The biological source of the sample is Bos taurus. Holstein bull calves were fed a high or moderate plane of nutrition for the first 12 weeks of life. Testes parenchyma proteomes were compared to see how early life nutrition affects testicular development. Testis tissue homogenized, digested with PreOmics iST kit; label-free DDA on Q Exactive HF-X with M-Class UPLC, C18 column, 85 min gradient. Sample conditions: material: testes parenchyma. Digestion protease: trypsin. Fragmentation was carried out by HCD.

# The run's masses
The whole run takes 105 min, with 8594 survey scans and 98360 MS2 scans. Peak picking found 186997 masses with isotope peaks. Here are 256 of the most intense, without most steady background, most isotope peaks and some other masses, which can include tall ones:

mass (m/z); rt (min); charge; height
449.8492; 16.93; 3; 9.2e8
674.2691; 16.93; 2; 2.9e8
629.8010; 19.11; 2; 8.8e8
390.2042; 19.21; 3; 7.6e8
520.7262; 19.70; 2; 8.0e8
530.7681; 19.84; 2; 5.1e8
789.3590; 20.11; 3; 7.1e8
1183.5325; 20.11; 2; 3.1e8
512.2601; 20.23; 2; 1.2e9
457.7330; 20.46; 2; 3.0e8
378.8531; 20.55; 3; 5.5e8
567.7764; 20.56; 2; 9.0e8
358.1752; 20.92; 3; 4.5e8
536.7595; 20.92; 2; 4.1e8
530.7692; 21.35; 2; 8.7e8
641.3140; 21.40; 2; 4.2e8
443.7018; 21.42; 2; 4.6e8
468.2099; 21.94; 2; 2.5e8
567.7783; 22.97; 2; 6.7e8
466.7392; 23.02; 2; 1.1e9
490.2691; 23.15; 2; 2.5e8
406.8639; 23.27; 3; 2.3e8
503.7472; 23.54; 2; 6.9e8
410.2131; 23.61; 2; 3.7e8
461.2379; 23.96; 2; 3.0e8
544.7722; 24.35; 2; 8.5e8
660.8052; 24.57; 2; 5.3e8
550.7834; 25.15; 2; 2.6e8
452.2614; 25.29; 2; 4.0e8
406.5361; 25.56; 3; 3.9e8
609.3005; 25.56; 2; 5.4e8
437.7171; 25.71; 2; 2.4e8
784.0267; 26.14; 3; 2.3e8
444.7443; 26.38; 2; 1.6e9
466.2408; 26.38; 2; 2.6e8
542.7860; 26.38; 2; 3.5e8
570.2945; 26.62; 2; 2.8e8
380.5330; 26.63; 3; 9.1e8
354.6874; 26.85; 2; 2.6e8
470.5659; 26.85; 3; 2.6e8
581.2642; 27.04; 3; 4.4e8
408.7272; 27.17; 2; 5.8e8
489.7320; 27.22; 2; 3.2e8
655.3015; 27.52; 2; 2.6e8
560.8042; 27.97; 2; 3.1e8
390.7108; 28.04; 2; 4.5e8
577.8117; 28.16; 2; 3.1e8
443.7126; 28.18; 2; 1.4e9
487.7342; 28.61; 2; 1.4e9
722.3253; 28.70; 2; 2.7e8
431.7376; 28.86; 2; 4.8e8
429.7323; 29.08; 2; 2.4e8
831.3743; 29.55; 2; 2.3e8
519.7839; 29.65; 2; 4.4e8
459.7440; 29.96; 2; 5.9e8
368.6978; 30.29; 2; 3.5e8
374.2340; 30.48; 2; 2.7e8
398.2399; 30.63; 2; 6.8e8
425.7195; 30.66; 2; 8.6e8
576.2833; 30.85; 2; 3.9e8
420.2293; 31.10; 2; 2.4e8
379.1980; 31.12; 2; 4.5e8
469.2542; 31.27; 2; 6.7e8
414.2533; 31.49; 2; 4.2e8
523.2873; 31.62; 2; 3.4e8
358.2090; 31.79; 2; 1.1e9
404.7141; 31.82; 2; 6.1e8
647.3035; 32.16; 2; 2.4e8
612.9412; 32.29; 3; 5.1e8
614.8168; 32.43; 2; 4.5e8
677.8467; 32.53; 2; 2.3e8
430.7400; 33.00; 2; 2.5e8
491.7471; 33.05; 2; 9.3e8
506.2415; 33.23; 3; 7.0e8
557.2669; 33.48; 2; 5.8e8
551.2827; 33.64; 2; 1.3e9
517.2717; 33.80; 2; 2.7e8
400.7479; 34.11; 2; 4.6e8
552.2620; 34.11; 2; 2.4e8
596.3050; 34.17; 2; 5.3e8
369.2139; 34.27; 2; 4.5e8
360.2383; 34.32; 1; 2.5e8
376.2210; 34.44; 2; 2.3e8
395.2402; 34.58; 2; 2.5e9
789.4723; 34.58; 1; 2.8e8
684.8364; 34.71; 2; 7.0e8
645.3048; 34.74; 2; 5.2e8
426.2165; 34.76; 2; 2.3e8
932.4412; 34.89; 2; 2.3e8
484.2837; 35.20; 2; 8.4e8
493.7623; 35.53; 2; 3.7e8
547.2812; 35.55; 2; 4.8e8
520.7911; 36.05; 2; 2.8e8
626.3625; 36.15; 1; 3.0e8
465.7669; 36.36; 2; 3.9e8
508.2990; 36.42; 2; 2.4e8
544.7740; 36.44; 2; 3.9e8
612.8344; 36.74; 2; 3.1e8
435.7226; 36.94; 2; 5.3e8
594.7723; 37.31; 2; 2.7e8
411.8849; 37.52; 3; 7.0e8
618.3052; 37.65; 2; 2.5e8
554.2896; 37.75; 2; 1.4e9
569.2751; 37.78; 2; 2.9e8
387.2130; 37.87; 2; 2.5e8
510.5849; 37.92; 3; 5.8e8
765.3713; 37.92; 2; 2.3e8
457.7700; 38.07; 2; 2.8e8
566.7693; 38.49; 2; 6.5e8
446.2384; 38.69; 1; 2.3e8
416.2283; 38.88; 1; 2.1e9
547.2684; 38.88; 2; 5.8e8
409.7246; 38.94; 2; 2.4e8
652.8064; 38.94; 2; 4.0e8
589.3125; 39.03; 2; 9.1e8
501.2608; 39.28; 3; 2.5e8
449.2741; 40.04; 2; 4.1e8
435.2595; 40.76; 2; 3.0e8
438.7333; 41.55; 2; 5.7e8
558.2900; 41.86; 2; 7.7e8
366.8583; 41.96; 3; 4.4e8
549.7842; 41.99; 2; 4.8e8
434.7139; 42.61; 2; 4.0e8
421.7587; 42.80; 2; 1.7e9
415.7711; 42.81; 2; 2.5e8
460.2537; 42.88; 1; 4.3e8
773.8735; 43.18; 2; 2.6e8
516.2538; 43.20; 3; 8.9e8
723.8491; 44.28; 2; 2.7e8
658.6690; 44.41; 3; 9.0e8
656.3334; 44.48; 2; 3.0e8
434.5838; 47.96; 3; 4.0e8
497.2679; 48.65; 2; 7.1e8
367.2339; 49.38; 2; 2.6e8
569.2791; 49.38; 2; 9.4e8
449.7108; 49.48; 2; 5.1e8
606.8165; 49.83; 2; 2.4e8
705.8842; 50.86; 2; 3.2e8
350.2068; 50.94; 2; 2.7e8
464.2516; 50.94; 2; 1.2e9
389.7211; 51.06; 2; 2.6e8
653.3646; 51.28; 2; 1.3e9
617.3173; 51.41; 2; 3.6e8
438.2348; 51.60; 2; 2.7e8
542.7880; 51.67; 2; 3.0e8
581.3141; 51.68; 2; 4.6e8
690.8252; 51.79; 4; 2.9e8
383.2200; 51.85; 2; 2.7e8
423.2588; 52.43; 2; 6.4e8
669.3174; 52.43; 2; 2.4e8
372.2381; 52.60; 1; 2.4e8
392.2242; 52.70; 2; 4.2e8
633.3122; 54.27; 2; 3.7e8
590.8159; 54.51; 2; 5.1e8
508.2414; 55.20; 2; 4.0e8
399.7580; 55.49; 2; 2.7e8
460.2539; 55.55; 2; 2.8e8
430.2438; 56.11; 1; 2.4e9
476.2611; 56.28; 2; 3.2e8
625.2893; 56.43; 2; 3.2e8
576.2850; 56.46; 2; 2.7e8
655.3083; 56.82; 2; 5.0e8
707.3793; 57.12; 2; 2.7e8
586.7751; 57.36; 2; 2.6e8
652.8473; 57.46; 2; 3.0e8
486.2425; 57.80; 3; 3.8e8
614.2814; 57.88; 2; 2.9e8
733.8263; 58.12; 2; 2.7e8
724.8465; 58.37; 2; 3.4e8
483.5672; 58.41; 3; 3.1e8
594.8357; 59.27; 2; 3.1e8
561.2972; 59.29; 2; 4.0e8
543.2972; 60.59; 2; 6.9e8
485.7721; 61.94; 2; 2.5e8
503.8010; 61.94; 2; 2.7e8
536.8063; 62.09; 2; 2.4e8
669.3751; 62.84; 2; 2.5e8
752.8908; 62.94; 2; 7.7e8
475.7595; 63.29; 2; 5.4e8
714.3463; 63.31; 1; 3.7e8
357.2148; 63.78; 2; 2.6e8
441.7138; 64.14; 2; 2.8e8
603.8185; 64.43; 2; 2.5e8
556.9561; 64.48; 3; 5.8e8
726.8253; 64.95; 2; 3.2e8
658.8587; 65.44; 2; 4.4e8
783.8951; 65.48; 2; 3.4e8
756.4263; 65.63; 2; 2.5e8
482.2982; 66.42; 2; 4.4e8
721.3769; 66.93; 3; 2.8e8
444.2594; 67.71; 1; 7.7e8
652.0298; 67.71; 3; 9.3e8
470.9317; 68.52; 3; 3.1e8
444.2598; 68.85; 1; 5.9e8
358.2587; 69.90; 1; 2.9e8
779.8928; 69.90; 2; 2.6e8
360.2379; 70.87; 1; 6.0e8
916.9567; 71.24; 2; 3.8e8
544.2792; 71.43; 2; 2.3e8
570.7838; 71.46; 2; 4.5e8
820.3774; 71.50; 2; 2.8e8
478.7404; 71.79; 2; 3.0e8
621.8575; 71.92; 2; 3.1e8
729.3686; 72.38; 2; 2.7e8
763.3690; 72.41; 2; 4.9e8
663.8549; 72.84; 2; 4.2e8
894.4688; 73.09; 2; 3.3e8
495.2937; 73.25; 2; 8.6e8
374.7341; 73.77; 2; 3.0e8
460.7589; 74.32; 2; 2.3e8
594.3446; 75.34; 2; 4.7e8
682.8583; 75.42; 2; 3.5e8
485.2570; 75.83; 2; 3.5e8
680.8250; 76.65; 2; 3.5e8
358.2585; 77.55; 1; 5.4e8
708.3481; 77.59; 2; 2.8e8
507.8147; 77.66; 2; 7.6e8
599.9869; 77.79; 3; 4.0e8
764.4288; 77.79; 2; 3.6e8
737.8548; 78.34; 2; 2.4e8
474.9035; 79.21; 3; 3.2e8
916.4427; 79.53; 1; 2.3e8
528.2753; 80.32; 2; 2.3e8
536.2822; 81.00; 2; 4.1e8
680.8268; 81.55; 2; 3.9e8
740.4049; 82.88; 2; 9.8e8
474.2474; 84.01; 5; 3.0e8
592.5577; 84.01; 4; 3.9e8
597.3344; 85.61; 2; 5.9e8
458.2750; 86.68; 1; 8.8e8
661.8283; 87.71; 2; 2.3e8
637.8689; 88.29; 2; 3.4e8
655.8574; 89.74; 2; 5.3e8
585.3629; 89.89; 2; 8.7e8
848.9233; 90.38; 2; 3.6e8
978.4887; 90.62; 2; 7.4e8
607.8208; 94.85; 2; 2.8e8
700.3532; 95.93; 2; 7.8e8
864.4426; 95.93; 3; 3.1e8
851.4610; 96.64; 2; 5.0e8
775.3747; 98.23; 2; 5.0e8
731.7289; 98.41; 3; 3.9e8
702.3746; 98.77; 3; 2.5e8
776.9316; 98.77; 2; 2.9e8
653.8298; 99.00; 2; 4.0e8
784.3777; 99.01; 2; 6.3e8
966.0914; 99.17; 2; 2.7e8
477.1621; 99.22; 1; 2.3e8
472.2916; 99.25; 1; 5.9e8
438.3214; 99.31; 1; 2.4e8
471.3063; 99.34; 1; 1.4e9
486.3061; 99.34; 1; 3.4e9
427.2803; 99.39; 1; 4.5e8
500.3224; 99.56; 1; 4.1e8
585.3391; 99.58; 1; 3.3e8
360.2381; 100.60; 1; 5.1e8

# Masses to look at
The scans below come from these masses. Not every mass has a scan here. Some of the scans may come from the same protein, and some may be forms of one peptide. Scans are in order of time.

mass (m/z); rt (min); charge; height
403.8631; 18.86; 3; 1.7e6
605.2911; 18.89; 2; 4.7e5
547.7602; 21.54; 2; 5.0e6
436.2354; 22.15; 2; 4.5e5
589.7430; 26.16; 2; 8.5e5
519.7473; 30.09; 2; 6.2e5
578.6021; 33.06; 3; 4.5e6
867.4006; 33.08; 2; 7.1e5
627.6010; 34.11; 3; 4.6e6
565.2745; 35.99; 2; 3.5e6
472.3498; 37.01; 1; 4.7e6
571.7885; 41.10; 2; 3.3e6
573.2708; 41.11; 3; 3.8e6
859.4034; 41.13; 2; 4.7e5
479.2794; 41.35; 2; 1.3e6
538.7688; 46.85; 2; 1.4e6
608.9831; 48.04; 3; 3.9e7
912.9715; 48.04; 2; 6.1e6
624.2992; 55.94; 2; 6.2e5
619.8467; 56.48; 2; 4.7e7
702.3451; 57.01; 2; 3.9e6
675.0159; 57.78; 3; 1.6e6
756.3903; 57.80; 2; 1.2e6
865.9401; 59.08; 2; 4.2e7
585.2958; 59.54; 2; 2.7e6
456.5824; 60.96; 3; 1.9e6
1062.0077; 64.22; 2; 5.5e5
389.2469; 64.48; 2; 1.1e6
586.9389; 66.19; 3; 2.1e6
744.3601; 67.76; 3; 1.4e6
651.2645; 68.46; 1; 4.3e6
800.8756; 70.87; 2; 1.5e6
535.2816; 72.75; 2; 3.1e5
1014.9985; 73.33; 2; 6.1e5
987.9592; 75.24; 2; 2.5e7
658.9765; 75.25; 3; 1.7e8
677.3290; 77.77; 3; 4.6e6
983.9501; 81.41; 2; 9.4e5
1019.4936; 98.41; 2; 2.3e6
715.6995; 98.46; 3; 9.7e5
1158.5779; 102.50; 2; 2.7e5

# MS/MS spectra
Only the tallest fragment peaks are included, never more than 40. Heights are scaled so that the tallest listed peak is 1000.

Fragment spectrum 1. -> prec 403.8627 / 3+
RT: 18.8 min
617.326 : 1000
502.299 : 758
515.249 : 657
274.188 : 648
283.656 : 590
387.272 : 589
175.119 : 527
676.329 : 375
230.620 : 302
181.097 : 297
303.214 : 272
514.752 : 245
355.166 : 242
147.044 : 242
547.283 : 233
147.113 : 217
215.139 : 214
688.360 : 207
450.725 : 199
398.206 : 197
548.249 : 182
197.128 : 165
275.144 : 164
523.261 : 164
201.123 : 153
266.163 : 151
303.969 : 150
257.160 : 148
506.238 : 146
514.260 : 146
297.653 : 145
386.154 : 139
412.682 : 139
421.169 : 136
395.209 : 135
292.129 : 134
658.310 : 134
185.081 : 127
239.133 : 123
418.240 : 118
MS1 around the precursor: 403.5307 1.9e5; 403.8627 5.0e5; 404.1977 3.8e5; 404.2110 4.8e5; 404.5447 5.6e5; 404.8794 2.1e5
Leading candidate: YQEIEEDRK
Assignment confidence: almost certain
Competing matches: nothing close
Protein: Coiled-coil domain containing 9 (CCDC9, F6QX85)
Matched peaks: y1 (147.113); b2 (292.129); y2 (303.214); y6^2+ (395.209); y3 (418.240); b3 (421.169); y7-H2O^2+ (450.725); y8-H2O^2+ (514.752); y8-NH3^2+ (515.249); y4 (547.283); y5-H2O (658.310); y5 (676.329)

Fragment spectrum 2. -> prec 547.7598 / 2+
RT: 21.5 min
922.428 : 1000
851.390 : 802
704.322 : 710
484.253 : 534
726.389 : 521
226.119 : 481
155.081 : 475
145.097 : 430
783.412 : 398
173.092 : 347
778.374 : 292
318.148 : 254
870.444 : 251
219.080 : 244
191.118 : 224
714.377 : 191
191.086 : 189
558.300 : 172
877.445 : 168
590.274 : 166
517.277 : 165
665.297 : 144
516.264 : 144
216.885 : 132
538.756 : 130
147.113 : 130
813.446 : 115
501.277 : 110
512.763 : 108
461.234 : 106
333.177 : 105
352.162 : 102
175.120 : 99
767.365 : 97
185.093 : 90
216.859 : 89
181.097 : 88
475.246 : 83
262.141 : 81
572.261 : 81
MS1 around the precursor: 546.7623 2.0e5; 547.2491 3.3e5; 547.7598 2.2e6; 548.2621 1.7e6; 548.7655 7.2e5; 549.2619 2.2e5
Leading candidate: ATAFNEQADK
Assignment confidence: almost certain
Competing matches: nothing close
Protein: Replication protein A subunit (RPA1, Q0VCV0)
Matched peaks: a2 (145.097); y1 (147.113); b2-H2O (155.081); b2 (173.092); b3-H2O (226.119); y2 (262.141); y3 (333.177); y4 (461.234); p-H2O^2+ (538.756); y5 (590.274); y6 (704.322); y7 (851.390); y8 (922.428)
Likely also present: M[+15.9949]AVLNEQM[+15.9949]K/2 at m/z 548.26, with b2 (219.080); b3 (318.148); y5 (665.297); y6 (778.374); y7 (877.445)

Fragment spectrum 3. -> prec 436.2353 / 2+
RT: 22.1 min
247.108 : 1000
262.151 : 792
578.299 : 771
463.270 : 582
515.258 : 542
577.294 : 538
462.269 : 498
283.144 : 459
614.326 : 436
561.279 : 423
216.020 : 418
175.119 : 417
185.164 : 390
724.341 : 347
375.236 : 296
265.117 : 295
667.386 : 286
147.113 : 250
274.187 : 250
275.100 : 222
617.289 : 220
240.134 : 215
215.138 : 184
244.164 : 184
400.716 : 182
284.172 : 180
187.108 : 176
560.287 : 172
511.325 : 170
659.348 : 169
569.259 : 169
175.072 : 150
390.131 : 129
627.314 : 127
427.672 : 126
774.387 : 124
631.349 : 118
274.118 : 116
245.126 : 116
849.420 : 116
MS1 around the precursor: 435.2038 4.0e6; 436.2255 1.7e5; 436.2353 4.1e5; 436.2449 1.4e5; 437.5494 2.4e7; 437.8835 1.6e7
Leading candidate: ASVVGEGPR
Assignment confidence: highly likely
Competing matches: nothing close
Protein: Cdc42 effector protein 1 (CDC42EP1, Q17QW1)
Matched peaks: y1 (175.119); b3-H2O (240.134); y8^2+ (400.716); y5 (515.258); y6 (614.326)

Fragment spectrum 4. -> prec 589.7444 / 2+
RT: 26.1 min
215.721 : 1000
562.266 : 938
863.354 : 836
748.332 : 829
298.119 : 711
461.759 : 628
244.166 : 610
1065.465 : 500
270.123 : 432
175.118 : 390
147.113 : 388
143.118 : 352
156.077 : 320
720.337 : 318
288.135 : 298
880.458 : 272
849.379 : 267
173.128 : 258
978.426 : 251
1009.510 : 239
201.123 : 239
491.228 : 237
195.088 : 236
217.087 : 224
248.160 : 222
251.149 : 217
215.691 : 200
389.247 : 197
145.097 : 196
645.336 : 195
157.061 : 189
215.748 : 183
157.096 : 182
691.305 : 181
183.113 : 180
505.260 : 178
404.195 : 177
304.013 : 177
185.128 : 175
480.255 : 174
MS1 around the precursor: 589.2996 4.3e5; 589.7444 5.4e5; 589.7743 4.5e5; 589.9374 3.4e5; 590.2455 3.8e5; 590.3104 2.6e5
Leading candidate: EWDGEASC[+57.0215]PK
Assignment confidence: almost certain
Competing matches: nothing close
Protein: Apoptosis and caspase activation inhibitor (AVEN, E1BMD5)
Matched peaks: y1 (147.113); y2 (244.166); a2 (288.135); b2-H2O (298.119); y3 (404.195); y4 (491.228); y5 (562.266); y6 (691.305); y7 (748.332); y8 (863.354)

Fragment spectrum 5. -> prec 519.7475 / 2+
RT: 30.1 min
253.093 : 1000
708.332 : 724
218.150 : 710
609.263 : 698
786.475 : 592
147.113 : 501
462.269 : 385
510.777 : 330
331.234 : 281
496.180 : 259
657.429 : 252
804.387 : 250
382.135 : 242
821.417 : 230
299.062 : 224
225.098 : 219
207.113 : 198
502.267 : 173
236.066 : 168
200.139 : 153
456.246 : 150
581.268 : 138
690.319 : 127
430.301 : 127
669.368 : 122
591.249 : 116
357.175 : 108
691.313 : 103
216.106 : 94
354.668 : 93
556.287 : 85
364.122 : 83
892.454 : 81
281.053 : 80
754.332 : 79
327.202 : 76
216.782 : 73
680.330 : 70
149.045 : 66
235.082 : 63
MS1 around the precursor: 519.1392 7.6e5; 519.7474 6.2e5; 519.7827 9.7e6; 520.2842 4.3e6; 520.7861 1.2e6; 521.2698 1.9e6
Leading candidate: SFSAEDVQR
Assignment confidence: about even
Competing matches: nothing close
Protein: tRNA 2'-phosphotransferase 1 (TRPT1, Q3ZBM7), if the peptide is right
Matched peaks: a2 (207.113); y7 (804.387)
Likely also present: DHENIVIAK/2 at m/z 519.78, with y1 (147.113); y2 (218.150); b2 (253.093); y3 (331.234); b3 (382.135); y4 (430.301); b4 (496.180); b5 (609.263); y6 (657.429); b6 (708.332); y7 (786.475); b7 (821.417); b8 (892.454)

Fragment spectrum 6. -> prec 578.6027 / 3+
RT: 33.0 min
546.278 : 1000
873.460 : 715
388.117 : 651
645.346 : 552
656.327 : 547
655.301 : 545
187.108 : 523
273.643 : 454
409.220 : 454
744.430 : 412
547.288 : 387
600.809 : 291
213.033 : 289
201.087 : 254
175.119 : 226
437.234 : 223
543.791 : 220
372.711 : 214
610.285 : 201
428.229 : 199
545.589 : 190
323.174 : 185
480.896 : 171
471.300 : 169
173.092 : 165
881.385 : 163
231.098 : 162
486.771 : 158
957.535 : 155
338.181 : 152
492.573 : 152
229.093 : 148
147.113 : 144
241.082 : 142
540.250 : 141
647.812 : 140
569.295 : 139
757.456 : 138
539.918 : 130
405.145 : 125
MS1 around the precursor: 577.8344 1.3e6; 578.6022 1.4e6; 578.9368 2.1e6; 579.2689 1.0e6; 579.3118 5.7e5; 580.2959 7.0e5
Leading candidate: EEM[+15.9949]QNNVEVVHAYR
Assignment confidence: almost certain
Competing matches: nothing close
Protein: Protein NDRG1 (NDRG1, Q3SYX0)
Matched peaks: y1 (175.119); int(NN) (229.093); a2 (231.098); b2-H2O (241.082); y4^2+ (273.643); y5^2+ (323.174); y2 (338.181); y6^2+ (372.711); b3-H2O (388.117); int(EM[+15.9949]Q) (405.145); y3 (409.220); y7-H2O^2+ (428.229); y7^2+ (437.234); y8^2+ (486.771); y12^3+ (492.573); y9^2+ (543.791); y4 (546.278); y10^2+ (600.809); y5 (645.346); y11-NH3^2+ (656.327); y7 (873.460)

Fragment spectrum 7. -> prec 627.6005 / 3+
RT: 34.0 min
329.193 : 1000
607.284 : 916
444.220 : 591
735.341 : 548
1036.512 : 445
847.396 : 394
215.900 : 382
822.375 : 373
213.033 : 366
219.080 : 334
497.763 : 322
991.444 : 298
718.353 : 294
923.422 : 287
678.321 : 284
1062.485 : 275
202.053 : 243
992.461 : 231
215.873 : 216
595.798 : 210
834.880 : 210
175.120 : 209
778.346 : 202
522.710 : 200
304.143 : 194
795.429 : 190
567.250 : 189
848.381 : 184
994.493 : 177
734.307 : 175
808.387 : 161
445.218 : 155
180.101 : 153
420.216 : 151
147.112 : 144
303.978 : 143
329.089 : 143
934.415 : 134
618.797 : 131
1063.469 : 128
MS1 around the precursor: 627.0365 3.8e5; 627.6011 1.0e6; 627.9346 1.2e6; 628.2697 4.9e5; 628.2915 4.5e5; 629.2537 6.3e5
Leading candidate: unassigned

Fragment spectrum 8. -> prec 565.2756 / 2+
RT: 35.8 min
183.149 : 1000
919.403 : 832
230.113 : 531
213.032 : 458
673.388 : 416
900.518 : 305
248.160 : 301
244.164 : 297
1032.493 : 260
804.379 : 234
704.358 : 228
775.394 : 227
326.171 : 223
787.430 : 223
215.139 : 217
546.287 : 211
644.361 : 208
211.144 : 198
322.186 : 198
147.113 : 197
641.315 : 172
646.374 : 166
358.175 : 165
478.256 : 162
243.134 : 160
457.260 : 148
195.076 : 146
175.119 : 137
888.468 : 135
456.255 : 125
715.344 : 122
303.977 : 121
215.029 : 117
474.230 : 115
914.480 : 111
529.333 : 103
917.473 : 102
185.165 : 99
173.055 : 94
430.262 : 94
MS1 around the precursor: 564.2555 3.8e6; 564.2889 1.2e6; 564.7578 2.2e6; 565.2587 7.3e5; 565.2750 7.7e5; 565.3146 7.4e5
Leading candidate: PIDYYTETK
Assignment confidence: almost certain
Competing matches: nothing close
Protein: Sterol-4-alpha-carboxylate 3-dehydrogenase, decarboxylating (NSDHL, Q3ZBE9)
Matched peaks: y1 (147.113); a2 (183.149); b2 (211.144); y2 (248.160); b3 (326.171); y4 (478.256); y5 (641.315); y6 (804.379); y7 (919.403); y8 (1032.493)

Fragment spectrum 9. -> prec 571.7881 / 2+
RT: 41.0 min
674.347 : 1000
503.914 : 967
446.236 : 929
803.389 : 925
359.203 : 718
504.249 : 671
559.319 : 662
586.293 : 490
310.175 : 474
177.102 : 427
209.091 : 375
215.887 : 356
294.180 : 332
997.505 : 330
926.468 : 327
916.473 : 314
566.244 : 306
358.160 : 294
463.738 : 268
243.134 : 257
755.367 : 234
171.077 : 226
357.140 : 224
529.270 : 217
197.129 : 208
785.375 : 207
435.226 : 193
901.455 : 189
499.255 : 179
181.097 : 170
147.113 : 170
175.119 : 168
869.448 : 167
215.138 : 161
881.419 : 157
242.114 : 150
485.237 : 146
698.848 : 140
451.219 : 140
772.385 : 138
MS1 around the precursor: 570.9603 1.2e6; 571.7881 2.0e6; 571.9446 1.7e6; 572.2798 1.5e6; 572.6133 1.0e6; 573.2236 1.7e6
Leading candidate: EPIEDLSPSR
Assignment confidence: almost certain
Competing matches: nothing close
Protein: Endoplasmic reticulum transmembrane helix translocase (ATP13A1, F1MYA8)
Matched peaks: y1 (175.119); b2-H2O (209.091); int(IE-CO) (215.138); int(IE) (243.134); int(IED) (358.160); y3 (359.203); y4 (446.236); b4-H2O (451.219); y5 (559.319); b5-H2O (566.244); y6 (674.347); y7-H2O (785.375); y7 (803.389); b8 (881.419); y8 (916.473)

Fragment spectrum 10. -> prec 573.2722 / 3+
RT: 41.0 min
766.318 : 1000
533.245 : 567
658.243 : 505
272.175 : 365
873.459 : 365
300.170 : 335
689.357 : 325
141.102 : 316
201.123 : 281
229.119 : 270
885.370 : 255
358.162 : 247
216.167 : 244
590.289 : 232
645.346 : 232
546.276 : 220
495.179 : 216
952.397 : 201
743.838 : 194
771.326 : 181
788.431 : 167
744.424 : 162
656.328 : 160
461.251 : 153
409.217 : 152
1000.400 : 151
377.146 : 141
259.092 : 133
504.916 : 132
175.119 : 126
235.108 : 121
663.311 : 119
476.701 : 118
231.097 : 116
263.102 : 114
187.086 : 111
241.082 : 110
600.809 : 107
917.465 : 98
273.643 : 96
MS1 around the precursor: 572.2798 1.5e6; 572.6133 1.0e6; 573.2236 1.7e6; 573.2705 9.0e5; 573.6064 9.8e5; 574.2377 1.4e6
Against scan 6, the neutral mass is about 15.99 Da lighter. The peaks in common include scan 6's y1, y3, y4, y4^2+, y5, y7 and y10^2+.
Leading candidate: EEMQNNVEVVHAYR
Assignment confidence: almost certain
Competing matches: nothing close
Protein: Protein NDRG1 (NDRG1, Q3SYX0)
Matched peaks: y1 (175.119); a2 (231.097); b2-H2O (241.082); b2 (259.092); y4^2+ (273.643); y3 (409.217); y4 (546.276); y10^2+ (600.809); y5 (645.346); y11-NH3^2+ (656.328); y7 (873.459)
Likely also present: FDNLYC[+57.0215]C[+57.0215]R/2 at m/z 574.24, with b2 (263.102); b3 (377.146); y3 (495.179); y4 (658.243); y5 (771.326); y6 (885.370); y7 (1000.400)

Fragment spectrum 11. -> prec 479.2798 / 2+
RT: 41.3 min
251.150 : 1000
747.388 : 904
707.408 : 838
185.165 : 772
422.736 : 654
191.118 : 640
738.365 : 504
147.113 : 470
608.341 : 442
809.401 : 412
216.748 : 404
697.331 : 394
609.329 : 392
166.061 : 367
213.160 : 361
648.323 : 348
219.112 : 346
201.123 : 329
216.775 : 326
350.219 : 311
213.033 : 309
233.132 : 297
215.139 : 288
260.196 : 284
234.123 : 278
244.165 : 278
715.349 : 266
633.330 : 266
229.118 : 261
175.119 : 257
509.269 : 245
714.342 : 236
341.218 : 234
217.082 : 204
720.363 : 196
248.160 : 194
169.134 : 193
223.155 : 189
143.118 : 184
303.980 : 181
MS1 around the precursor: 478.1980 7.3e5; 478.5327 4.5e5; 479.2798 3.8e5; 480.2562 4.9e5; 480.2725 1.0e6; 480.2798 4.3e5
Leading candidate: LHVVFGGTK
Assignment confidence: almost certain
Competing matches: nothing close
Protein: Endoplasmic reticulum transmembrane helix translocase (ATP13A1, F1MYA8)
Matched peaks: y1 (147.113); a2 (223.155); y2 (248.160); b2 (251.150); b3 (350.219); y8^2+ (422.736); y5 (509.269); y6 (608.341); y7 (707.408)

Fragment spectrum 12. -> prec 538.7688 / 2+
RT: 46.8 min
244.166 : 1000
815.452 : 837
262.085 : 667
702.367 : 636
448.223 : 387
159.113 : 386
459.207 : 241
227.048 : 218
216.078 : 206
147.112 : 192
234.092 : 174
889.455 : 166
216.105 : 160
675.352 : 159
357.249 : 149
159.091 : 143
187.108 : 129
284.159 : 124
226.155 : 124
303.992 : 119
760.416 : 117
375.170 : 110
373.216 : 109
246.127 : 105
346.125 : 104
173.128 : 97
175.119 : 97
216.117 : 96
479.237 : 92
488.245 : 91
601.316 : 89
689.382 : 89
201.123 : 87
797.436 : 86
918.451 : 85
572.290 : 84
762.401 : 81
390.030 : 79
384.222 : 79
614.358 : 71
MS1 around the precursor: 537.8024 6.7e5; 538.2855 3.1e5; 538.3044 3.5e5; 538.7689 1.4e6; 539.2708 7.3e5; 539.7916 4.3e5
Leading candidate: TC[+57.0215]LTEDIPK
Assignment confidence: almost certain
Competing matches: nothing close
Protein: Sterol-4-alpha-carboxylate 3-dehydrogenase, decarboxylating (NSDHL, Q3ZBE9)
Matched peaks: y1 (147.112); y2-H2O (226.155); a2 (234.092); y2 (244.166); b2 (262.085); int(TED) (346.125); y3 (357.249); b3 (375.170); int(LTED) (459.207); y8-H2O^2+ (479.237); y8^2+ (488.245); y5 (601.316); y6 (702.367); y7-H2O (797.436); y7 (815.452)

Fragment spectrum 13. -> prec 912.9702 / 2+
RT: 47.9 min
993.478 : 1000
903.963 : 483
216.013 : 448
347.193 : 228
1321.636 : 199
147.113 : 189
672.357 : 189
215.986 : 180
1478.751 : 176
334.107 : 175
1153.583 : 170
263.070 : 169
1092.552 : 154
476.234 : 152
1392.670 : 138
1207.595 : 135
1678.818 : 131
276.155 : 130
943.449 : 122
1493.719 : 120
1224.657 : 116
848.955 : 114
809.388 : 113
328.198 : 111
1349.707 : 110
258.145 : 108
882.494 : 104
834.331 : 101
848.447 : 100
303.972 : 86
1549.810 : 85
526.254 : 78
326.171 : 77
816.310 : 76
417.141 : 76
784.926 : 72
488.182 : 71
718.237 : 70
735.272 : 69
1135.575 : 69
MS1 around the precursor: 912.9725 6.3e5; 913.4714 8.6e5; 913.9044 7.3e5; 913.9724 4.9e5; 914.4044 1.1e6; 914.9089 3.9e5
Leading candidate: EGATLEGERPLPVEAEK
Assignment confidence: almost certain
Competing matches: nothing close
Protein: Hepatoma-derived growth factor (HDGF, Q9XSK7)
Matched peaks: y1 (147.113); y2-H2O (258.145); y2 (276.155); int(PVE) (326.171); y3 (347.193); y4 (476.234); int(PVEAE) (526.254); y6 (672.357); y16^2+ (848.447); y16^2+ iso1 (848.955); y8 (882.494); p-H2O^2+ (903.963); b9 (943.449); b11-H2O (1135.575); b11 (1153.583); y11 (1224.657); b13 (1349.707); b14 (1478.751); b16 (1678.818)

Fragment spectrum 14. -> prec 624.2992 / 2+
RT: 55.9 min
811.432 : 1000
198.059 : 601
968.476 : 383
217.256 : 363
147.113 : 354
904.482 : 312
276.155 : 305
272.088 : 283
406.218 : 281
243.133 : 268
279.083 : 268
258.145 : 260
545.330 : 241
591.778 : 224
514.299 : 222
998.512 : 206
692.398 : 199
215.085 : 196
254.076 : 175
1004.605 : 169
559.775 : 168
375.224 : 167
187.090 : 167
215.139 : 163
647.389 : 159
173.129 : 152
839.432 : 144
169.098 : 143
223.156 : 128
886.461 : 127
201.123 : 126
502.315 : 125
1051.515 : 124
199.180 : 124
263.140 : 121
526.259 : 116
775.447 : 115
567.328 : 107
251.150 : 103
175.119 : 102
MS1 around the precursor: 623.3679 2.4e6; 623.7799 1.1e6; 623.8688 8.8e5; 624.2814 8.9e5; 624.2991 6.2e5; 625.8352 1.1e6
Leading candidate: DSSFPAEPELR
Assignment confidence: highly likely
Competing matches: nothing close
Protein: Cdc42 effector protein 1 (CDC42EP1, Q17QW1)
Matched peaks: y1 (175.119); b3-H2O (272.088); y7^2+ (406.218); y4 (514.299); y7 (811.432)
Likely also present: M[+15.9949]MEM[+15.9949]FGLVEK/2 at m/z 623.78, with y1 (147.113); y2 (276.155); b2 (279.083); y3 (375.224); y5 (545.330); y6 (692.398); y7 (839.432); y8 (968.476)

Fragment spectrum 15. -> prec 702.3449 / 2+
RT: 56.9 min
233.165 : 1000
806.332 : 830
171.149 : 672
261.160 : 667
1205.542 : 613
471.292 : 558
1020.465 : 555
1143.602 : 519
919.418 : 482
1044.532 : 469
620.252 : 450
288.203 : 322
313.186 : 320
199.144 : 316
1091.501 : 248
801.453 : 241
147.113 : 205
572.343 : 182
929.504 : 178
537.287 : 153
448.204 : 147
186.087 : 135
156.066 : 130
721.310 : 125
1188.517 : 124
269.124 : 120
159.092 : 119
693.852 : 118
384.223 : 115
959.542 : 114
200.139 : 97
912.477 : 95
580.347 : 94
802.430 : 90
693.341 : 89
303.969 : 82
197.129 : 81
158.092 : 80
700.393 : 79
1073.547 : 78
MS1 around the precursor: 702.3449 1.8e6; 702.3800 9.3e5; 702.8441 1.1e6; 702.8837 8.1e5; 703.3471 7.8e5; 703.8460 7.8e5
Leading candidate: VVNATLWGDDADK
Assignment confidence: almost certain
Competing matches: nothing close
Protein: Replication protein A subunit (RPA1, Q0VCV0)
Matched peaks: y1 (147.113); int(NA-CO) (158.092); Imm-W (159.092); a2 (171.149); int(NA) (186.087); b2 (199.144); b3 (313.186); b4 (384.223); y4 (448.204); b6-H2O (580.347); y6 (620.252); p-H2O^2+ (693.341); y7 (806.332); y8 (919.418); y9 (1020.465); y10 (1091.501); y11-NH3 (1188.517); y11 (1205.542)
Likely also present: FIVDQTQTPNLK/2 at m/z 702.38, with b2 (261.160); y4 (471.292); y5 (572.343); y8 (929.504); y9 (1044.532); y10 (1143.602)

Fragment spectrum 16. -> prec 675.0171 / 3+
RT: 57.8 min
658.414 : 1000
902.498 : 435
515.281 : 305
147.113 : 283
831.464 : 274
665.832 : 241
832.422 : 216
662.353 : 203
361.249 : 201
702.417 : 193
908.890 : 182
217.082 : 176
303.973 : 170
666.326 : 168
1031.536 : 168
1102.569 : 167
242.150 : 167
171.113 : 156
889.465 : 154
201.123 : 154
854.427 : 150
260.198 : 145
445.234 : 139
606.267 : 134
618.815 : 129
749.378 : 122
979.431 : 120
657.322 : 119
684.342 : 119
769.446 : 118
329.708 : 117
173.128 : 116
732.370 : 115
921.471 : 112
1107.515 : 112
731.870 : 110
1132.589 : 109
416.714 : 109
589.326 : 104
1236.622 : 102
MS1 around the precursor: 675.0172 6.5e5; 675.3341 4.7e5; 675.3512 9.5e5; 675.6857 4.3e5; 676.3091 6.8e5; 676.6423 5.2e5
Leading candidate: K[+58.0055]SQIFSTASDNQPTVTIK
Assignment confidence: less likely
Competing matches: nothing close
Protein: Endoplasmic reticulum chaperone BiP (HSPA5, Q0VCX2), if the peptide is right
Matched peaks: y1 (147.113); int(TV-CO) (173.128); int(TV) (201.123); int(QI) (242.150); y2 (260.198); y6^2+ (329.708); y3 (361.249); b7-H2O^2+ (416.714); b4 (515.281); y6 (658.414); b5 (662.353); b6-NH3 (732.370); b6 (749.378); y7-NH3 (769.446); b7-H2O (832.422); b8 (921.471); y10 (1102.569)

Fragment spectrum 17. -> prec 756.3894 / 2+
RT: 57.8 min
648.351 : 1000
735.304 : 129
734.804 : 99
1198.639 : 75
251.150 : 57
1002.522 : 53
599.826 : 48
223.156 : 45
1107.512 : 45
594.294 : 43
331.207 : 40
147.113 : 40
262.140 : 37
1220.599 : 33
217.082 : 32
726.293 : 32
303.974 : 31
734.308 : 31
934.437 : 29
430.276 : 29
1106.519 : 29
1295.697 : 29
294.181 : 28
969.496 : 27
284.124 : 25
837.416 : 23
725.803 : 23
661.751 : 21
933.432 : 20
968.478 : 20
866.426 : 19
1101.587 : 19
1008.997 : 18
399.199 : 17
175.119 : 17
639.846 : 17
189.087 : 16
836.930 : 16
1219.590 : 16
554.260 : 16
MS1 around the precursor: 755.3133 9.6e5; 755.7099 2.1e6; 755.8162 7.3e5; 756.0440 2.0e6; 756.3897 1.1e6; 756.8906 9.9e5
Leading candidate: SEPPVSEQLDVVGR
Assignment confidence: almost certain
Competing matches: nothing close
Protein: Phosphofurin acidic cluster sorting protein 1 (PACS1, A0AAA9TF84)
Matched peaks: y1 (175.119); a2 (189.087); b2 (217.082); int(PPV) (294.181); y3 (331.207); y4 (430.276); y11^2+ (599.826); y12-NH3^2+ (639.846); y12^2+ (648.351); y9 (1002.522); y10 (1101.587); y11 (1198.639); y12 (1295.697)

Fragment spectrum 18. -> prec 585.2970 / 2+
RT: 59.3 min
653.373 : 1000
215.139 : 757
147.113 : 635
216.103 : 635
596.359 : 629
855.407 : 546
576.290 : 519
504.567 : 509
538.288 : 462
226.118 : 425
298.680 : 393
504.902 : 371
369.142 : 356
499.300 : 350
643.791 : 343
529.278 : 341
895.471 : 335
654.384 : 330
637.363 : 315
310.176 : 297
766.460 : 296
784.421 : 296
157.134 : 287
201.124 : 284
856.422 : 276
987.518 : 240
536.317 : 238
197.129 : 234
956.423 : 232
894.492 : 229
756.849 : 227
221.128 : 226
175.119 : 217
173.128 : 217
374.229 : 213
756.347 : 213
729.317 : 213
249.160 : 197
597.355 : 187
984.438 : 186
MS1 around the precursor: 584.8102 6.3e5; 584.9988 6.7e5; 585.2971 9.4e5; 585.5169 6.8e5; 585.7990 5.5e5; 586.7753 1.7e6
Leading candidate: QEQFVDLYK
Assignment confidence: almost certain
Competing matches: nothing close
Protein: Endoplasmic reticulum transmembrane helix translocase (ATP13A1, F1MYA8)
Matched peaks: y1 (147.113); y2 (310.176); b3-NH3 (369.142); y4 (538.288); p-H2O^2+ (576.290); b6-H2O (729.317); y6 (784.421)
Likely also present: LTIHAPPQELGPPVQR/3 at m/z 585.00, with y1 (175.119); b2 (215.139); y4 (499.300); b5 (536.317); y6 (653.373); y7 (766.460)

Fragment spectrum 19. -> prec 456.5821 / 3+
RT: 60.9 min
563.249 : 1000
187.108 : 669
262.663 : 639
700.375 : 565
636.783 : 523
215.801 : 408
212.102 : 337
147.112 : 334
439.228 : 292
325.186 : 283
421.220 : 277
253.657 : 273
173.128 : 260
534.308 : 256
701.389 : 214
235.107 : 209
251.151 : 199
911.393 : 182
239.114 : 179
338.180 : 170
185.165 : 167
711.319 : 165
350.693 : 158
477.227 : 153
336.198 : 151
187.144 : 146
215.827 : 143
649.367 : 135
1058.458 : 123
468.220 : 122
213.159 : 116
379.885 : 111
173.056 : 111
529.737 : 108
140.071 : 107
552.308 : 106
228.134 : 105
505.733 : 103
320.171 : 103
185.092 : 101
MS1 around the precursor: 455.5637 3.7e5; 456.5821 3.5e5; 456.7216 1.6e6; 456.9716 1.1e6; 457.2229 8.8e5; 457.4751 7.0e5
Leading candidate: ETPNILPTAHFK
Assignment confidence: about even
Competing matches: nothing close
Protein: MAGE family member D1 (MAGED1, A0ABI0NRF0), if the peptide is right
Matched peaks: y1 (147.112); y6^2+ (350.693); y10^3+ (379.885); y6 (700.375)

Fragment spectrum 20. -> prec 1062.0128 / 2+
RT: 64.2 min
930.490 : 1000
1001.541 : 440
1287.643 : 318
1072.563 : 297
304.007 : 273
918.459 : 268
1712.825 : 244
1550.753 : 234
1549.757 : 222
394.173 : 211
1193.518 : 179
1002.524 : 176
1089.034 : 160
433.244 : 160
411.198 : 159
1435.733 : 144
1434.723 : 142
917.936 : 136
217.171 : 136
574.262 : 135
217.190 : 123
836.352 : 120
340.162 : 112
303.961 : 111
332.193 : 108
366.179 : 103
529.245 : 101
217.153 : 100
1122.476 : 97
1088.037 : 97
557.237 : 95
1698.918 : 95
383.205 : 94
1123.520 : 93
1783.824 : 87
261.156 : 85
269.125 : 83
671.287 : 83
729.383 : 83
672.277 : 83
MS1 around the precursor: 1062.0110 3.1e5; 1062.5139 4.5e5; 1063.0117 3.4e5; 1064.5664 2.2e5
Leading candidate: GPNAAYDFSQAAPTGELTANK
Assignment confidence: highly likely
Competing matches: nothing close
Protein: MAGE family member D1 (MAGED1, A0ABI0NRF0)
Matched peaks: y2 (261.156); b3 (269.125); y3 (332.193); b4 (340.162); a5 (383.205); b5-NH3 (394.173); b5 (411.198); y4 (433.244); b6-NH3 (557.237); b6 (574.262); b7-H2O (671.287); b8 (836.352); y9 (930.490); y10 (1001.541); y11 (1072.563); b11 (1122.476); b12 (1193.518); y13 (1287.643); y14 (1434.723); y14 iso1 (1435.733); y15 (1549.757); y15 iso1 (1550.753); y16 (1712.825); y17 (1783.824)

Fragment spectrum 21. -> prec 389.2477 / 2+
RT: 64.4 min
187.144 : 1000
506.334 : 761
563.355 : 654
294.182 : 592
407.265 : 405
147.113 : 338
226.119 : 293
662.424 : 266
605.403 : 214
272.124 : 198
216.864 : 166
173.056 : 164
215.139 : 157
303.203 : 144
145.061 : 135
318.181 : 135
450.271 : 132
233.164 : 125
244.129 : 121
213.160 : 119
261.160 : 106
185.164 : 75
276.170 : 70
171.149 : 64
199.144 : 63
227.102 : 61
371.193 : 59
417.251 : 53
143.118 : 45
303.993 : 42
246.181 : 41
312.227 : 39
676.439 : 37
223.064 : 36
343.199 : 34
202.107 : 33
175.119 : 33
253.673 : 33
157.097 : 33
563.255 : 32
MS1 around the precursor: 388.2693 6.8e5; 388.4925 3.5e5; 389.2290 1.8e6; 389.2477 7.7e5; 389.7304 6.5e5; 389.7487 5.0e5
Leading candidate: TILFGVK
Assignment confidence: almost certain
Competing matches: nothing close
Protein: Endoplasmic reticulum transmembrane helix translocase (ATP13A1, F1MYA8)
Matched peaks: y1 (147.113); a2 (187.144); b2 (215.139); y2 (246.181); y3 (303.203); int(LFG) (318.181); int(LFGV) (417.251); y4 (450.271); y5 (563.355); y6 (676.439)
Likely also present: DGVVLFK/2 at m/z 389.23, with b2 (173.056); b3 (272.124); y2 (294.182); b4 (371.193); y3 (407.265); y4 (506.334); y5 (605.403); y6 (662.424)

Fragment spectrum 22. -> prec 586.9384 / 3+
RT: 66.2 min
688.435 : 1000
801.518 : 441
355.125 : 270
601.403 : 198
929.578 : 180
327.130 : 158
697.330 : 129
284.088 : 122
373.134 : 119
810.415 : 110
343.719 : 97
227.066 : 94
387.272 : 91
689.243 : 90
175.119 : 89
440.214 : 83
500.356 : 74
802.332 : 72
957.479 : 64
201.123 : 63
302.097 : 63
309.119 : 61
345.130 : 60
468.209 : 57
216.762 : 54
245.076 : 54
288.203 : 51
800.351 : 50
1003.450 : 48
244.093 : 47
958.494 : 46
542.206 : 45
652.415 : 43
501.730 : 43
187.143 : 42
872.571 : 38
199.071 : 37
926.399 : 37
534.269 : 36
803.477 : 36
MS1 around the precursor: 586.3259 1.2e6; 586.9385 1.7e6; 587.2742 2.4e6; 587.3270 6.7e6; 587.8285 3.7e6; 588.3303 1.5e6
Leading candidate: PADEEM[+15.9949]LFIYSHYK
Assignment confidence: highly likely
Competing matches: nothing close
Protein: Acyl-CoA-binding protein (DBI, P07107)
Matched peaks: y4 (534.269); b5 (542.206); b6 (689.243); y5 (697.330); b7 (802.332); y6 (810.415); y7 (957.479)

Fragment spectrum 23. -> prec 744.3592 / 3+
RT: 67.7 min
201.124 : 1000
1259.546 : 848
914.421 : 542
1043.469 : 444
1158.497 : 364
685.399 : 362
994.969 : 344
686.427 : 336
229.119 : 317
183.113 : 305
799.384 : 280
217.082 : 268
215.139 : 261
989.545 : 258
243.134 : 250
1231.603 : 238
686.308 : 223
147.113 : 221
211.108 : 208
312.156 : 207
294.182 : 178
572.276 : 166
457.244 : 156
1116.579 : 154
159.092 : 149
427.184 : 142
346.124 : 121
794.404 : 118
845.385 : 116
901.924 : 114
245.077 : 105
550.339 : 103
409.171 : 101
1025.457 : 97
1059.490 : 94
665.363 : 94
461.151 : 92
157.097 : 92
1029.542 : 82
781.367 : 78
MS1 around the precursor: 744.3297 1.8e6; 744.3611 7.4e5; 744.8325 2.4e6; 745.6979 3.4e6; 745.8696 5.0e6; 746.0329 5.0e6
Leading candidate: IEWLESHQDADIEDFK[+57.0215]AK
Assignment confidence: about even
Competing matches: nothing close
Protein: Endoplasmic reticulum chaperone BiP (HSPA5, Q0VCX2), if the peptide is right
Matched peaks: y1 (147.113); Imm-W (159.092); y2-NH3 (201.124); a2 (215.139); b2 (243.134); y4 (550.339); y5 (665.363); y6 (794.404); y14^2+ (845.385); y15^2+ (901.924); y16^2+ (994.969); y17^2+ (1059.490)

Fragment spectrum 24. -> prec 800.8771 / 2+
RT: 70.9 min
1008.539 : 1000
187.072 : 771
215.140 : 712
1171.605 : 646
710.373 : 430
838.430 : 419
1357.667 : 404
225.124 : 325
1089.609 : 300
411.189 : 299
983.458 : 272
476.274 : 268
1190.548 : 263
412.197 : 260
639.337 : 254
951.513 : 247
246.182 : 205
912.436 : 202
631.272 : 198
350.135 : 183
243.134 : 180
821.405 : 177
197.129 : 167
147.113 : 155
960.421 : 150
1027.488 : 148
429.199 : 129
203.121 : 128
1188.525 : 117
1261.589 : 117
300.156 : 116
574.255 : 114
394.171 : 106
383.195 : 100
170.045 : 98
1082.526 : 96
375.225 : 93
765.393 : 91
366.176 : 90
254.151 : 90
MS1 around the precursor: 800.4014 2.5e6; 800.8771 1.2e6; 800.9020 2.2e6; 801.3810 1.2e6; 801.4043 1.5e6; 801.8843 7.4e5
Leading candidate: GPNAAYDFSQAFNAK
Assignment confidence: highly likely
Competing matches: nothing close
Protein: MAGE family member D1 (MAGED1, A0ABI0NRF0)
Matched peaks: y1 (147.113); y7^2+ (383.195); b5-NH3 (394.171); b6 (574.255); y7 (765.393); y9 (1027.488); y10 (1190.548); y11 (1261.589)
Likely also present: ELGEYGLQAYTEVK/2 at m/z 800.40, with b2 (243.134); y2 (246.182); b3 (300.156); y3 (375.225); b4 (429.199); y4 (476.274); y5 (639.337); y6 (710.373); y7 (838.430); y8 (951.513); y9 (1008.539); y10 (1171.605); y12 (1357.667)

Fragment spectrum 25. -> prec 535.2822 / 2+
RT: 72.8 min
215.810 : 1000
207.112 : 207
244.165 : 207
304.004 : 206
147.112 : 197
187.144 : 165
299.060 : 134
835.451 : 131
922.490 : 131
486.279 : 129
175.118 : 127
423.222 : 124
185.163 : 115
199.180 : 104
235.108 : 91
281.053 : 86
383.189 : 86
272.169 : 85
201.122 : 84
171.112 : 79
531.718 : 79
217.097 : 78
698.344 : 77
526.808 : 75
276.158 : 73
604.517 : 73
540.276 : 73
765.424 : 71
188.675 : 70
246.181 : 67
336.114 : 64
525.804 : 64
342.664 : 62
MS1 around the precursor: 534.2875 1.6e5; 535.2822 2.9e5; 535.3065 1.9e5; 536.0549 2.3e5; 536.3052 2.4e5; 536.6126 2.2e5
Leading candidate: FSAEVIFEK
Assignment confidence: almost certain
Competing matches: nothing close
Protein: Exopolyphosphatase PRUNE1 (PRUNE1, Q5E9Y6)
Matched peaks: y1 (147.112); a2 (207.112); b2-H2O (217.097); b2 (235.108); y2 (276.158); y3 (423.222); y7 (835.451); y8 (922.490)

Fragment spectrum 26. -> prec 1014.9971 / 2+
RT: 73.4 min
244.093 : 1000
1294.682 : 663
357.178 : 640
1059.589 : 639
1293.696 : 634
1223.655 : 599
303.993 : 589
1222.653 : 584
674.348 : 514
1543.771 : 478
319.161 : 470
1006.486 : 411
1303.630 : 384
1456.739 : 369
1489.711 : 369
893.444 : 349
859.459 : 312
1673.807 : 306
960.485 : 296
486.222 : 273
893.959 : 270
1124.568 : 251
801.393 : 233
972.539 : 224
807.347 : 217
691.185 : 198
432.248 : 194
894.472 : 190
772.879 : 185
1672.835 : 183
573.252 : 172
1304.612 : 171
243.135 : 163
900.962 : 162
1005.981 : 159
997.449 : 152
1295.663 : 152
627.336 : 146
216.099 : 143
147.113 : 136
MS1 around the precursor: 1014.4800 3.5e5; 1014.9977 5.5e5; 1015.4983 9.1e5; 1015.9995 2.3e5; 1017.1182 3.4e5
Leading candidate: NELESYAYSLK[+57.0215]NQIGDK
Assignment confidence: highly likely
Competing matches: nothing close
Protein: Endoplasmic reticulum chaperone BiP (HSPA5, Q0VCX2)
Matched peaks: y1 (147.113); a2 (216.099); int(EL) (243.135); b2 (244.093); y3 (319.161); b3 (357.178); y4 (432.248); b4 (486.222); b5 (573.252); y6 (674.348); b7 (807.347); y7 (859.459); y15^2+ (893.444); y8 (972.539); p-H2O^2+ (1005.981); p-NH3^2+ (1006.486); y9 (1059.589); y10 (1222.653); y10 iso1 (1223.655); y11 (1293.696); y12 (1456.739); y13 (1543.771); y14 (1672.835)

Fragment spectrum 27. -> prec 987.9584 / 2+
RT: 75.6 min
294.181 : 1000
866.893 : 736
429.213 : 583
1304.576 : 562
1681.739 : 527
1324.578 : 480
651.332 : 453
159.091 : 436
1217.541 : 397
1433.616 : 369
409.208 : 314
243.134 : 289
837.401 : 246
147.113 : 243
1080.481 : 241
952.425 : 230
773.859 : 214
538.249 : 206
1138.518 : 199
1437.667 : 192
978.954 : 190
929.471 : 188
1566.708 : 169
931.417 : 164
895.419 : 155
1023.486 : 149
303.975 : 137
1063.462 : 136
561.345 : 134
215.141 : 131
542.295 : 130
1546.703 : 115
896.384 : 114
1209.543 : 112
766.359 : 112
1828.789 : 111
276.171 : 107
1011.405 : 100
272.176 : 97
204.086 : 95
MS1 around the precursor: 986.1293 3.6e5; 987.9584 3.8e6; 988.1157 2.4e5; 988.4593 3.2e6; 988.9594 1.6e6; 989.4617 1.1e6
Leading candidate: IEWLESHQDADIEDFK
Assignment confidence: almost certain
Competing matches: nothing close
Protein: Endoplasmic reticulum chaperone BiP (HSPA5, Q0VCX2)
Matched peaks: y1 (147.113); Imm-W (159.091); a2 (215.141); b2 (243.134); y2-H2O (276.171); y2 (294.181); y3 (409.208); b3 (429.213); y4 (538.249); b4 (542.295); y5 (651.332); y6 (766.359); y13^2+ (773.859); y7 (837.401); y14^2+ (866.893); b7 (895.419); y15^2+ (931.417); y8 (952.425); p-H2O^2+ (978.954); b8 (1023.486); y9-NH3 (1063.462); y9 (1080.481); b9 (1138.518); b10 (1209.543); y10 (1217.541); y11 (1304.576); b11 (1324.578); y12 (1433.616); b12 (1437.667); y13 (1546.703); b13 (1566.708); b14 (1681.739); b15 (1828.789)

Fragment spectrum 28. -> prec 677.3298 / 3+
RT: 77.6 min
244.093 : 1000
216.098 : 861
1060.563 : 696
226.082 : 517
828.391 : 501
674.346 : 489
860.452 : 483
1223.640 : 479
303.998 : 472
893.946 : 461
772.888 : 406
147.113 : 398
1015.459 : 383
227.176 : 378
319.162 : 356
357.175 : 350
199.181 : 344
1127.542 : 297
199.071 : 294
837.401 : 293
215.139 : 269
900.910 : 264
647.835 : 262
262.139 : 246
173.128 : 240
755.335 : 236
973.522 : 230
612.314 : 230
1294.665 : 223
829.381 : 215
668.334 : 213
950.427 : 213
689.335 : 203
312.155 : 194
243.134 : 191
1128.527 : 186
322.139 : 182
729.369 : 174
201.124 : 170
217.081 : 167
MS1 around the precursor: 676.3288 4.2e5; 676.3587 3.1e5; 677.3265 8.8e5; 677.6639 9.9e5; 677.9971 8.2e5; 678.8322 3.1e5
Compared with scan 26, the neutral mass is about 0.99 Da heavier. Recurring here: scan 26's b2, b3, y1, y3 and y6. Moved by the same mass: scan 26's y7 to 860.452, y8 to 973.522, y9 to 1060.563, y10 to 1223.640, y11 to 1294.665.
Leading candidate: NELESYAYSLK[+58.0055]NQIGDK
Assignment confidence: more likely than not
Competing matches: nothing close
Protein: Endoplasmic reticulum chaperone BiP (HSPA5, Q0VCX2), if the peptide is right
Matched peaks: y1 (147.113); int(SL-CO) (173.128); int(ES-H2O) (199.071); int(SL) (201.124); int(EL-CO) (215.139); a2 (216.098); int(ES) (217.081); b2-H2O (226.082); int(EL) (243.134); b2 (244.093); y2 (262.139); y3 (319.162); int(SYA) (322.139); b3 (357.175); y10^2+ (612.314); y11^2+ (647.835); y6 (674.346); y12^2+ (729.369); y13^2+ (772.888); y14-H2O^2+ (828.391); y14^2+ (837.401); y7 (860.452); y15^2+ (893.946); y8 (973.522); y9 (1060.563); y10 (1223.640); y11 (1294.665)

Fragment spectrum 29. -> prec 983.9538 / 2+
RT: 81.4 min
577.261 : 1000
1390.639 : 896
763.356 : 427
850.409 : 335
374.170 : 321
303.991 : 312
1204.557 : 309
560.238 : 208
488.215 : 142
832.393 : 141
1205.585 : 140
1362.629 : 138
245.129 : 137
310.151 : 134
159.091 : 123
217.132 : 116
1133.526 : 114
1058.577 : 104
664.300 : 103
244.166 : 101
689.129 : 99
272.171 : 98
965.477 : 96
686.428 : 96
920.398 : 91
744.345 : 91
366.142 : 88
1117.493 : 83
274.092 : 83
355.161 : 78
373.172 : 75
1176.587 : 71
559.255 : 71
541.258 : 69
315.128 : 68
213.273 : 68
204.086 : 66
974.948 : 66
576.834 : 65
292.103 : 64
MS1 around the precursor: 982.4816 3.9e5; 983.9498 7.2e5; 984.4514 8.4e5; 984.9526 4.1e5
Leading candidate: TAHPADAVSPGEAWPFENA
Assignment confidence: highly likely
Competing matches: nothing close
Protein: a variant or close relative of Coiled-coil domain containing 9 (CCDC9, F6QX85)
Matched peaks: Imm-W (159.091); int(PF-CO) (217.132); int(PF) (245.129); b3 (310.151); y3-H2O (315.128); int(PADA) (355.161); int(DAVS) (373.172); int(PFE) (374.170); int(PFEN) (488.215); int(PADAVS) (541.258); y5-H2O (559.255); y5-NH3 (560.238); y5 (577.261); b7 (664.300); b15^2+ (744.345); b9-H2O (832.393); b9 (850.409); p-H2O^2+ (974.948); y10 (1117.493); b12 (1133.526); b13 (1204.557); b14 (1390.639)

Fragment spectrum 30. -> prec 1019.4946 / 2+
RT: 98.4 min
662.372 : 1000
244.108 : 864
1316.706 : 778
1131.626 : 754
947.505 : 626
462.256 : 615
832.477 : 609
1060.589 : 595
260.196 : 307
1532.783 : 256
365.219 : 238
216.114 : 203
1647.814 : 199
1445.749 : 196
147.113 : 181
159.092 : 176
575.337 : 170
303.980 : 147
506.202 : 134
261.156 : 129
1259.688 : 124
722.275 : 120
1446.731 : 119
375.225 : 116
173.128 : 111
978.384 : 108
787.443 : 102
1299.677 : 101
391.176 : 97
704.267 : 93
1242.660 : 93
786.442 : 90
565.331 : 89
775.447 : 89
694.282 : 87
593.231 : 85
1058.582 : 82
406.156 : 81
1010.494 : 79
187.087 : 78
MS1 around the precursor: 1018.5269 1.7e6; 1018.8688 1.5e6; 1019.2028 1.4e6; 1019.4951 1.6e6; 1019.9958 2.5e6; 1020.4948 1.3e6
Leading candidate: GWFDSEGQALDGISISDLK
Assignment confidence: almost certain
Competing matches: nothing close
Protein: Replication protein A subunit (RPA1, Q0VCV0)
Matched peaks: y1 (147.113); Imm-W (159.092); a2 (216.114); b2 (244.108); y2 (260.196); y3 (375.225); b3 (391.176); y4 (462.256); b4 (506.202); y5 (575.337); b5 (593.231); y6 (662.372); a6 (694.282); b6-H2O (704.267); b6 (722.275); y7 (775.447); y8 (832.477); y9 (947.505); b9 (978.384); p-H2O^2+ (1010.494); y10 (1060.589); y11 (1131.626); y12-NH3 (1242.660); y12 (1259.688); y13-NH3 (1299.677); y13 (1316.706); y14 (1445.749); y15 (1532.783); y16 (1647.814)

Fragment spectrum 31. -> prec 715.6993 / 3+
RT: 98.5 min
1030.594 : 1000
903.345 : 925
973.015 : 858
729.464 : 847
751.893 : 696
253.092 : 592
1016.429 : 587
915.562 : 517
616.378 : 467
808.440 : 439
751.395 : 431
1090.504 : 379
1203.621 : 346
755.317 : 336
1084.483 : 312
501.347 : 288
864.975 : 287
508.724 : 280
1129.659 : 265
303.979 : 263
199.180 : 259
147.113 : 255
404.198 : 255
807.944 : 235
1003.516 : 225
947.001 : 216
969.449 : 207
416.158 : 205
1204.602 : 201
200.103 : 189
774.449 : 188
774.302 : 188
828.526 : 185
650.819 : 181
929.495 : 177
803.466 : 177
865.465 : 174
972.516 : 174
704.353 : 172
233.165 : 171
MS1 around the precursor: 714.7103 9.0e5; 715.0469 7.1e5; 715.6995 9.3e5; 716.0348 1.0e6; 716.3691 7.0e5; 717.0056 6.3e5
Leading candidate: no peptide assigned

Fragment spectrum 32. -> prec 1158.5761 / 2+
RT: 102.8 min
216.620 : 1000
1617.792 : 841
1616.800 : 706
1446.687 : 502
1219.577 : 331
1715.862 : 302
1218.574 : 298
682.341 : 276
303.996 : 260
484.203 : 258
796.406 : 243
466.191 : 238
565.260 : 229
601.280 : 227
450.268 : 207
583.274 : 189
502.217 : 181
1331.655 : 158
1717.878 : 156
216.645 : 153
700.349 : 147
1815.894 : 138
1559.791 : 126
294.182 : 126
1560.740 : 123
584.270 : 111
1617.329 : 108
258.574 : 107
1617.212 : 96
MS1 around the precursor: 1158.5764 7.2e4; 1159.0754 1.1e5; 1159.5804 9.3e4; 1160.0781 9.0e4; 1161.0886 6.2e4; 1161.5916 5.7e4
Leading candidate: EDVGTVVGIDLGTTYSC[+57.0215]VGVFK
Assignment confidence: highly likely
Competing matches: nothing close
Protein: Endoplasmic reticulum chaperone BiP (HSPA5, Q0VCX2)
Matched peaks: y2 (294.182); y4 (450.268); b5-H2O (484.203); b5 (502.217); b6-H2O (583.274); b6 (601.280); b7-H2O (682.341); b7 (700.349); y7 (796.406); y11 (1218.574); y11 iso1 (1219.577); y12 (1331.655); y13 (1446.687); y14 (1559.791); y15 (1616.800); y15 iso1 (1617.792); y16 (1715.862)

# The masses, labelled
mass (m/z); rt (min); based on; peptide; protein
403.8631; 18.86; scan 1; YQEIEEDRK; CCDC9
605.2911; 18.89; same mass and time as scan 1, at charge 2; YQEIEEDRK; CCDC9
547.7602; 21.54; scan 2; ATAFNEQADK; RPA1
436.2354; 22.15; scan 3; ASVVGEGPR; CDC42EP1
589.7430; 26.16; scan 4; EWDGEASC[+57.0215]PK; AVEN
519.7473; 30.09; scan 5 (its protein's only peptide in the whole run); SFSAEDVQR (uncertain); TRPT1, if the peptide is right (rests on one peptide)
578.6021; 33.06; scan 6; EEM[+15.9949]QNNVEVVHAYR; NDRG1
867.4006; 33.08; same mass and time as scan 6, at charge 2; EEM[+15.9949]QNNVEVVHAYR; NDRG1
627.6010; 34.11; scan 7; unassigned; -
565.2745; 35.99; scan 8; PIDYYTETK; NSDHL
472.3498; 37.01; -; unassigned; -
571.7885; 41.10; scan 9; EPIEDLSPSR; ATP13A1
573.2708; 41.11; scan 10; EEMQNNVEVVHAYR; NDRG1
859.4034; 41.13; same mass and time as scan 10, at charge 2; EEMQNNVEVVHAYR; NDRG1
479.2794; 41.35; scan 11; LHVVFGGTK; ATP13A1
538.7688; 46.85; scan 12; TC[+57.0215]LTEDIPK; NSDHL
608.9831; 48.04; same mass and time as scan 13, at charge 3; EGATLEGERPLPVEAEK; HDGF
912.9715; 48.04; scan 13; EGATLEGERPLPVEAEK; HDGF
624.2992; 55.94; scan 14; DSSFPAEPELR; CDC42EP1
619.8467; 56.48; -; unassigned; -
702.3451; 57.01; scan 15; VVNATLWGDDADK; RPA1
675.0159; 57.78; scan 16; K[+58.0055]SQIFSTASDNQPTVTIK (only a guess); HSPA5, if the peptide is right
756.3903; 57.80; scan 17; SEPPVSEQLDVVGR; PACS1
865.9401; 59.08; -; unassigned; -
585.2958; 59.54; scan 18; QEQFVDLYK; ATP13A1
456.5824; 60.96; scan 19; ETPNILPTAHFK (uncertain); MAGED1, if the peptide is right
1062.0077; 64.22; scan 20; GPNAAYDFSQAAPTGELTANK; MAGED1
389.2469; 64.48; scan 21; TILFGVK; ATP13A1
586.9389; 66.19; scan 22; PADEEM[+15.9949]LFIYSHYK; DBI
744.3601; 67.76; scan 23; IEWLESHQDADIEDFK[+57.0215]AK (only a guess); HSPA5, if the peptide is right
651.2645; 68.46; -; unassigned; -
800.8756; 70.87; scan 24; GPNAAYDFSQAFNAK; MAGED1
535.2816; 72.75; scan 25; FSAEVIFEK; PRUNE1
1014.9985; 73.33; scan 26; NELESYAYSLK[+57.0215]NQIGDK; HSPA5
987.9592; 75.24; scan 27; IEWLESHQDADIEDFK; HSPA5
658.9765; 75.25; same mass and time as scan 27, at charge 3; IEWLESHQDADIEDFK; HSPA5
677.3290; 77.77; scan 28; NELESYAYSLK[+58.0055]NQIGDK (uncertain); HSPA5, if the peptide is right
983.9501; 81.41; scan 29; TAHPADAVSPGEAWPFENA; a variant or close relative of CCDC9
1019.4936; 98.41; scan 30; GWFDSEGQALDGISISDLK; RPA1
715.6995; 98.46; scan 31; unassigned; -
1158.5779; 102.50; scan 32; EDVGTVVGIDLGTTYSC[+57.0215]VGVFK; HSPA5

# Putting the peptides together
- Scans 1 and 29: 2 peptides of Coiled-coil domain containing 9 (CCDC9, F6QX85) or of its close relatives.
- Scans 2, 15 and 30: 3 peptides of Replication protein A subunit (RPA1, Q0VCV0). These scans cover residues 235-244, 355-367 and 413-431 of its 616 residues.
- Scans 3 and 14: 2 peptides of Cdc42 effector protein 1 (CDC42EP1, Q17QW1). These scans cover residues 178-188 and 269-277 of its 361 residues.
- Scans 8 and 12: 2 peptides of Sterol-4-alpha-carboxylate 3-dehydrogenase, decarboxylating (NSDHL, Q3ZBE9). These scans cover residues 11-19 and 151-159 of its 356 residues.
- Scans 9, 11, 18 and 21: 4 peptides of Endoplasmic reticulum transmembrane helix translocase (ATP13A1, F1MYA8). These scans cover residues 357-366, 376-384, 424-430 and 1079-1087 of its 1199 residues.
- Scans 20 and 24: 2 peptides of MAGE family member D1 (MAGED1, A0ABI0NRF0). These scans cover residues 112-126 and 146-166 of its 805 residues. Scan 19 may belong here too.
- Scans 26, 27 and 32: 3 peptides of Endoplasmic reticulum chaperone BiP (HSPA5, Q0VCX2). These scans cover residues 26-47, 564-580 and 603-618 of its 655 residues. Scans 16, 23 and 28 may belong here too.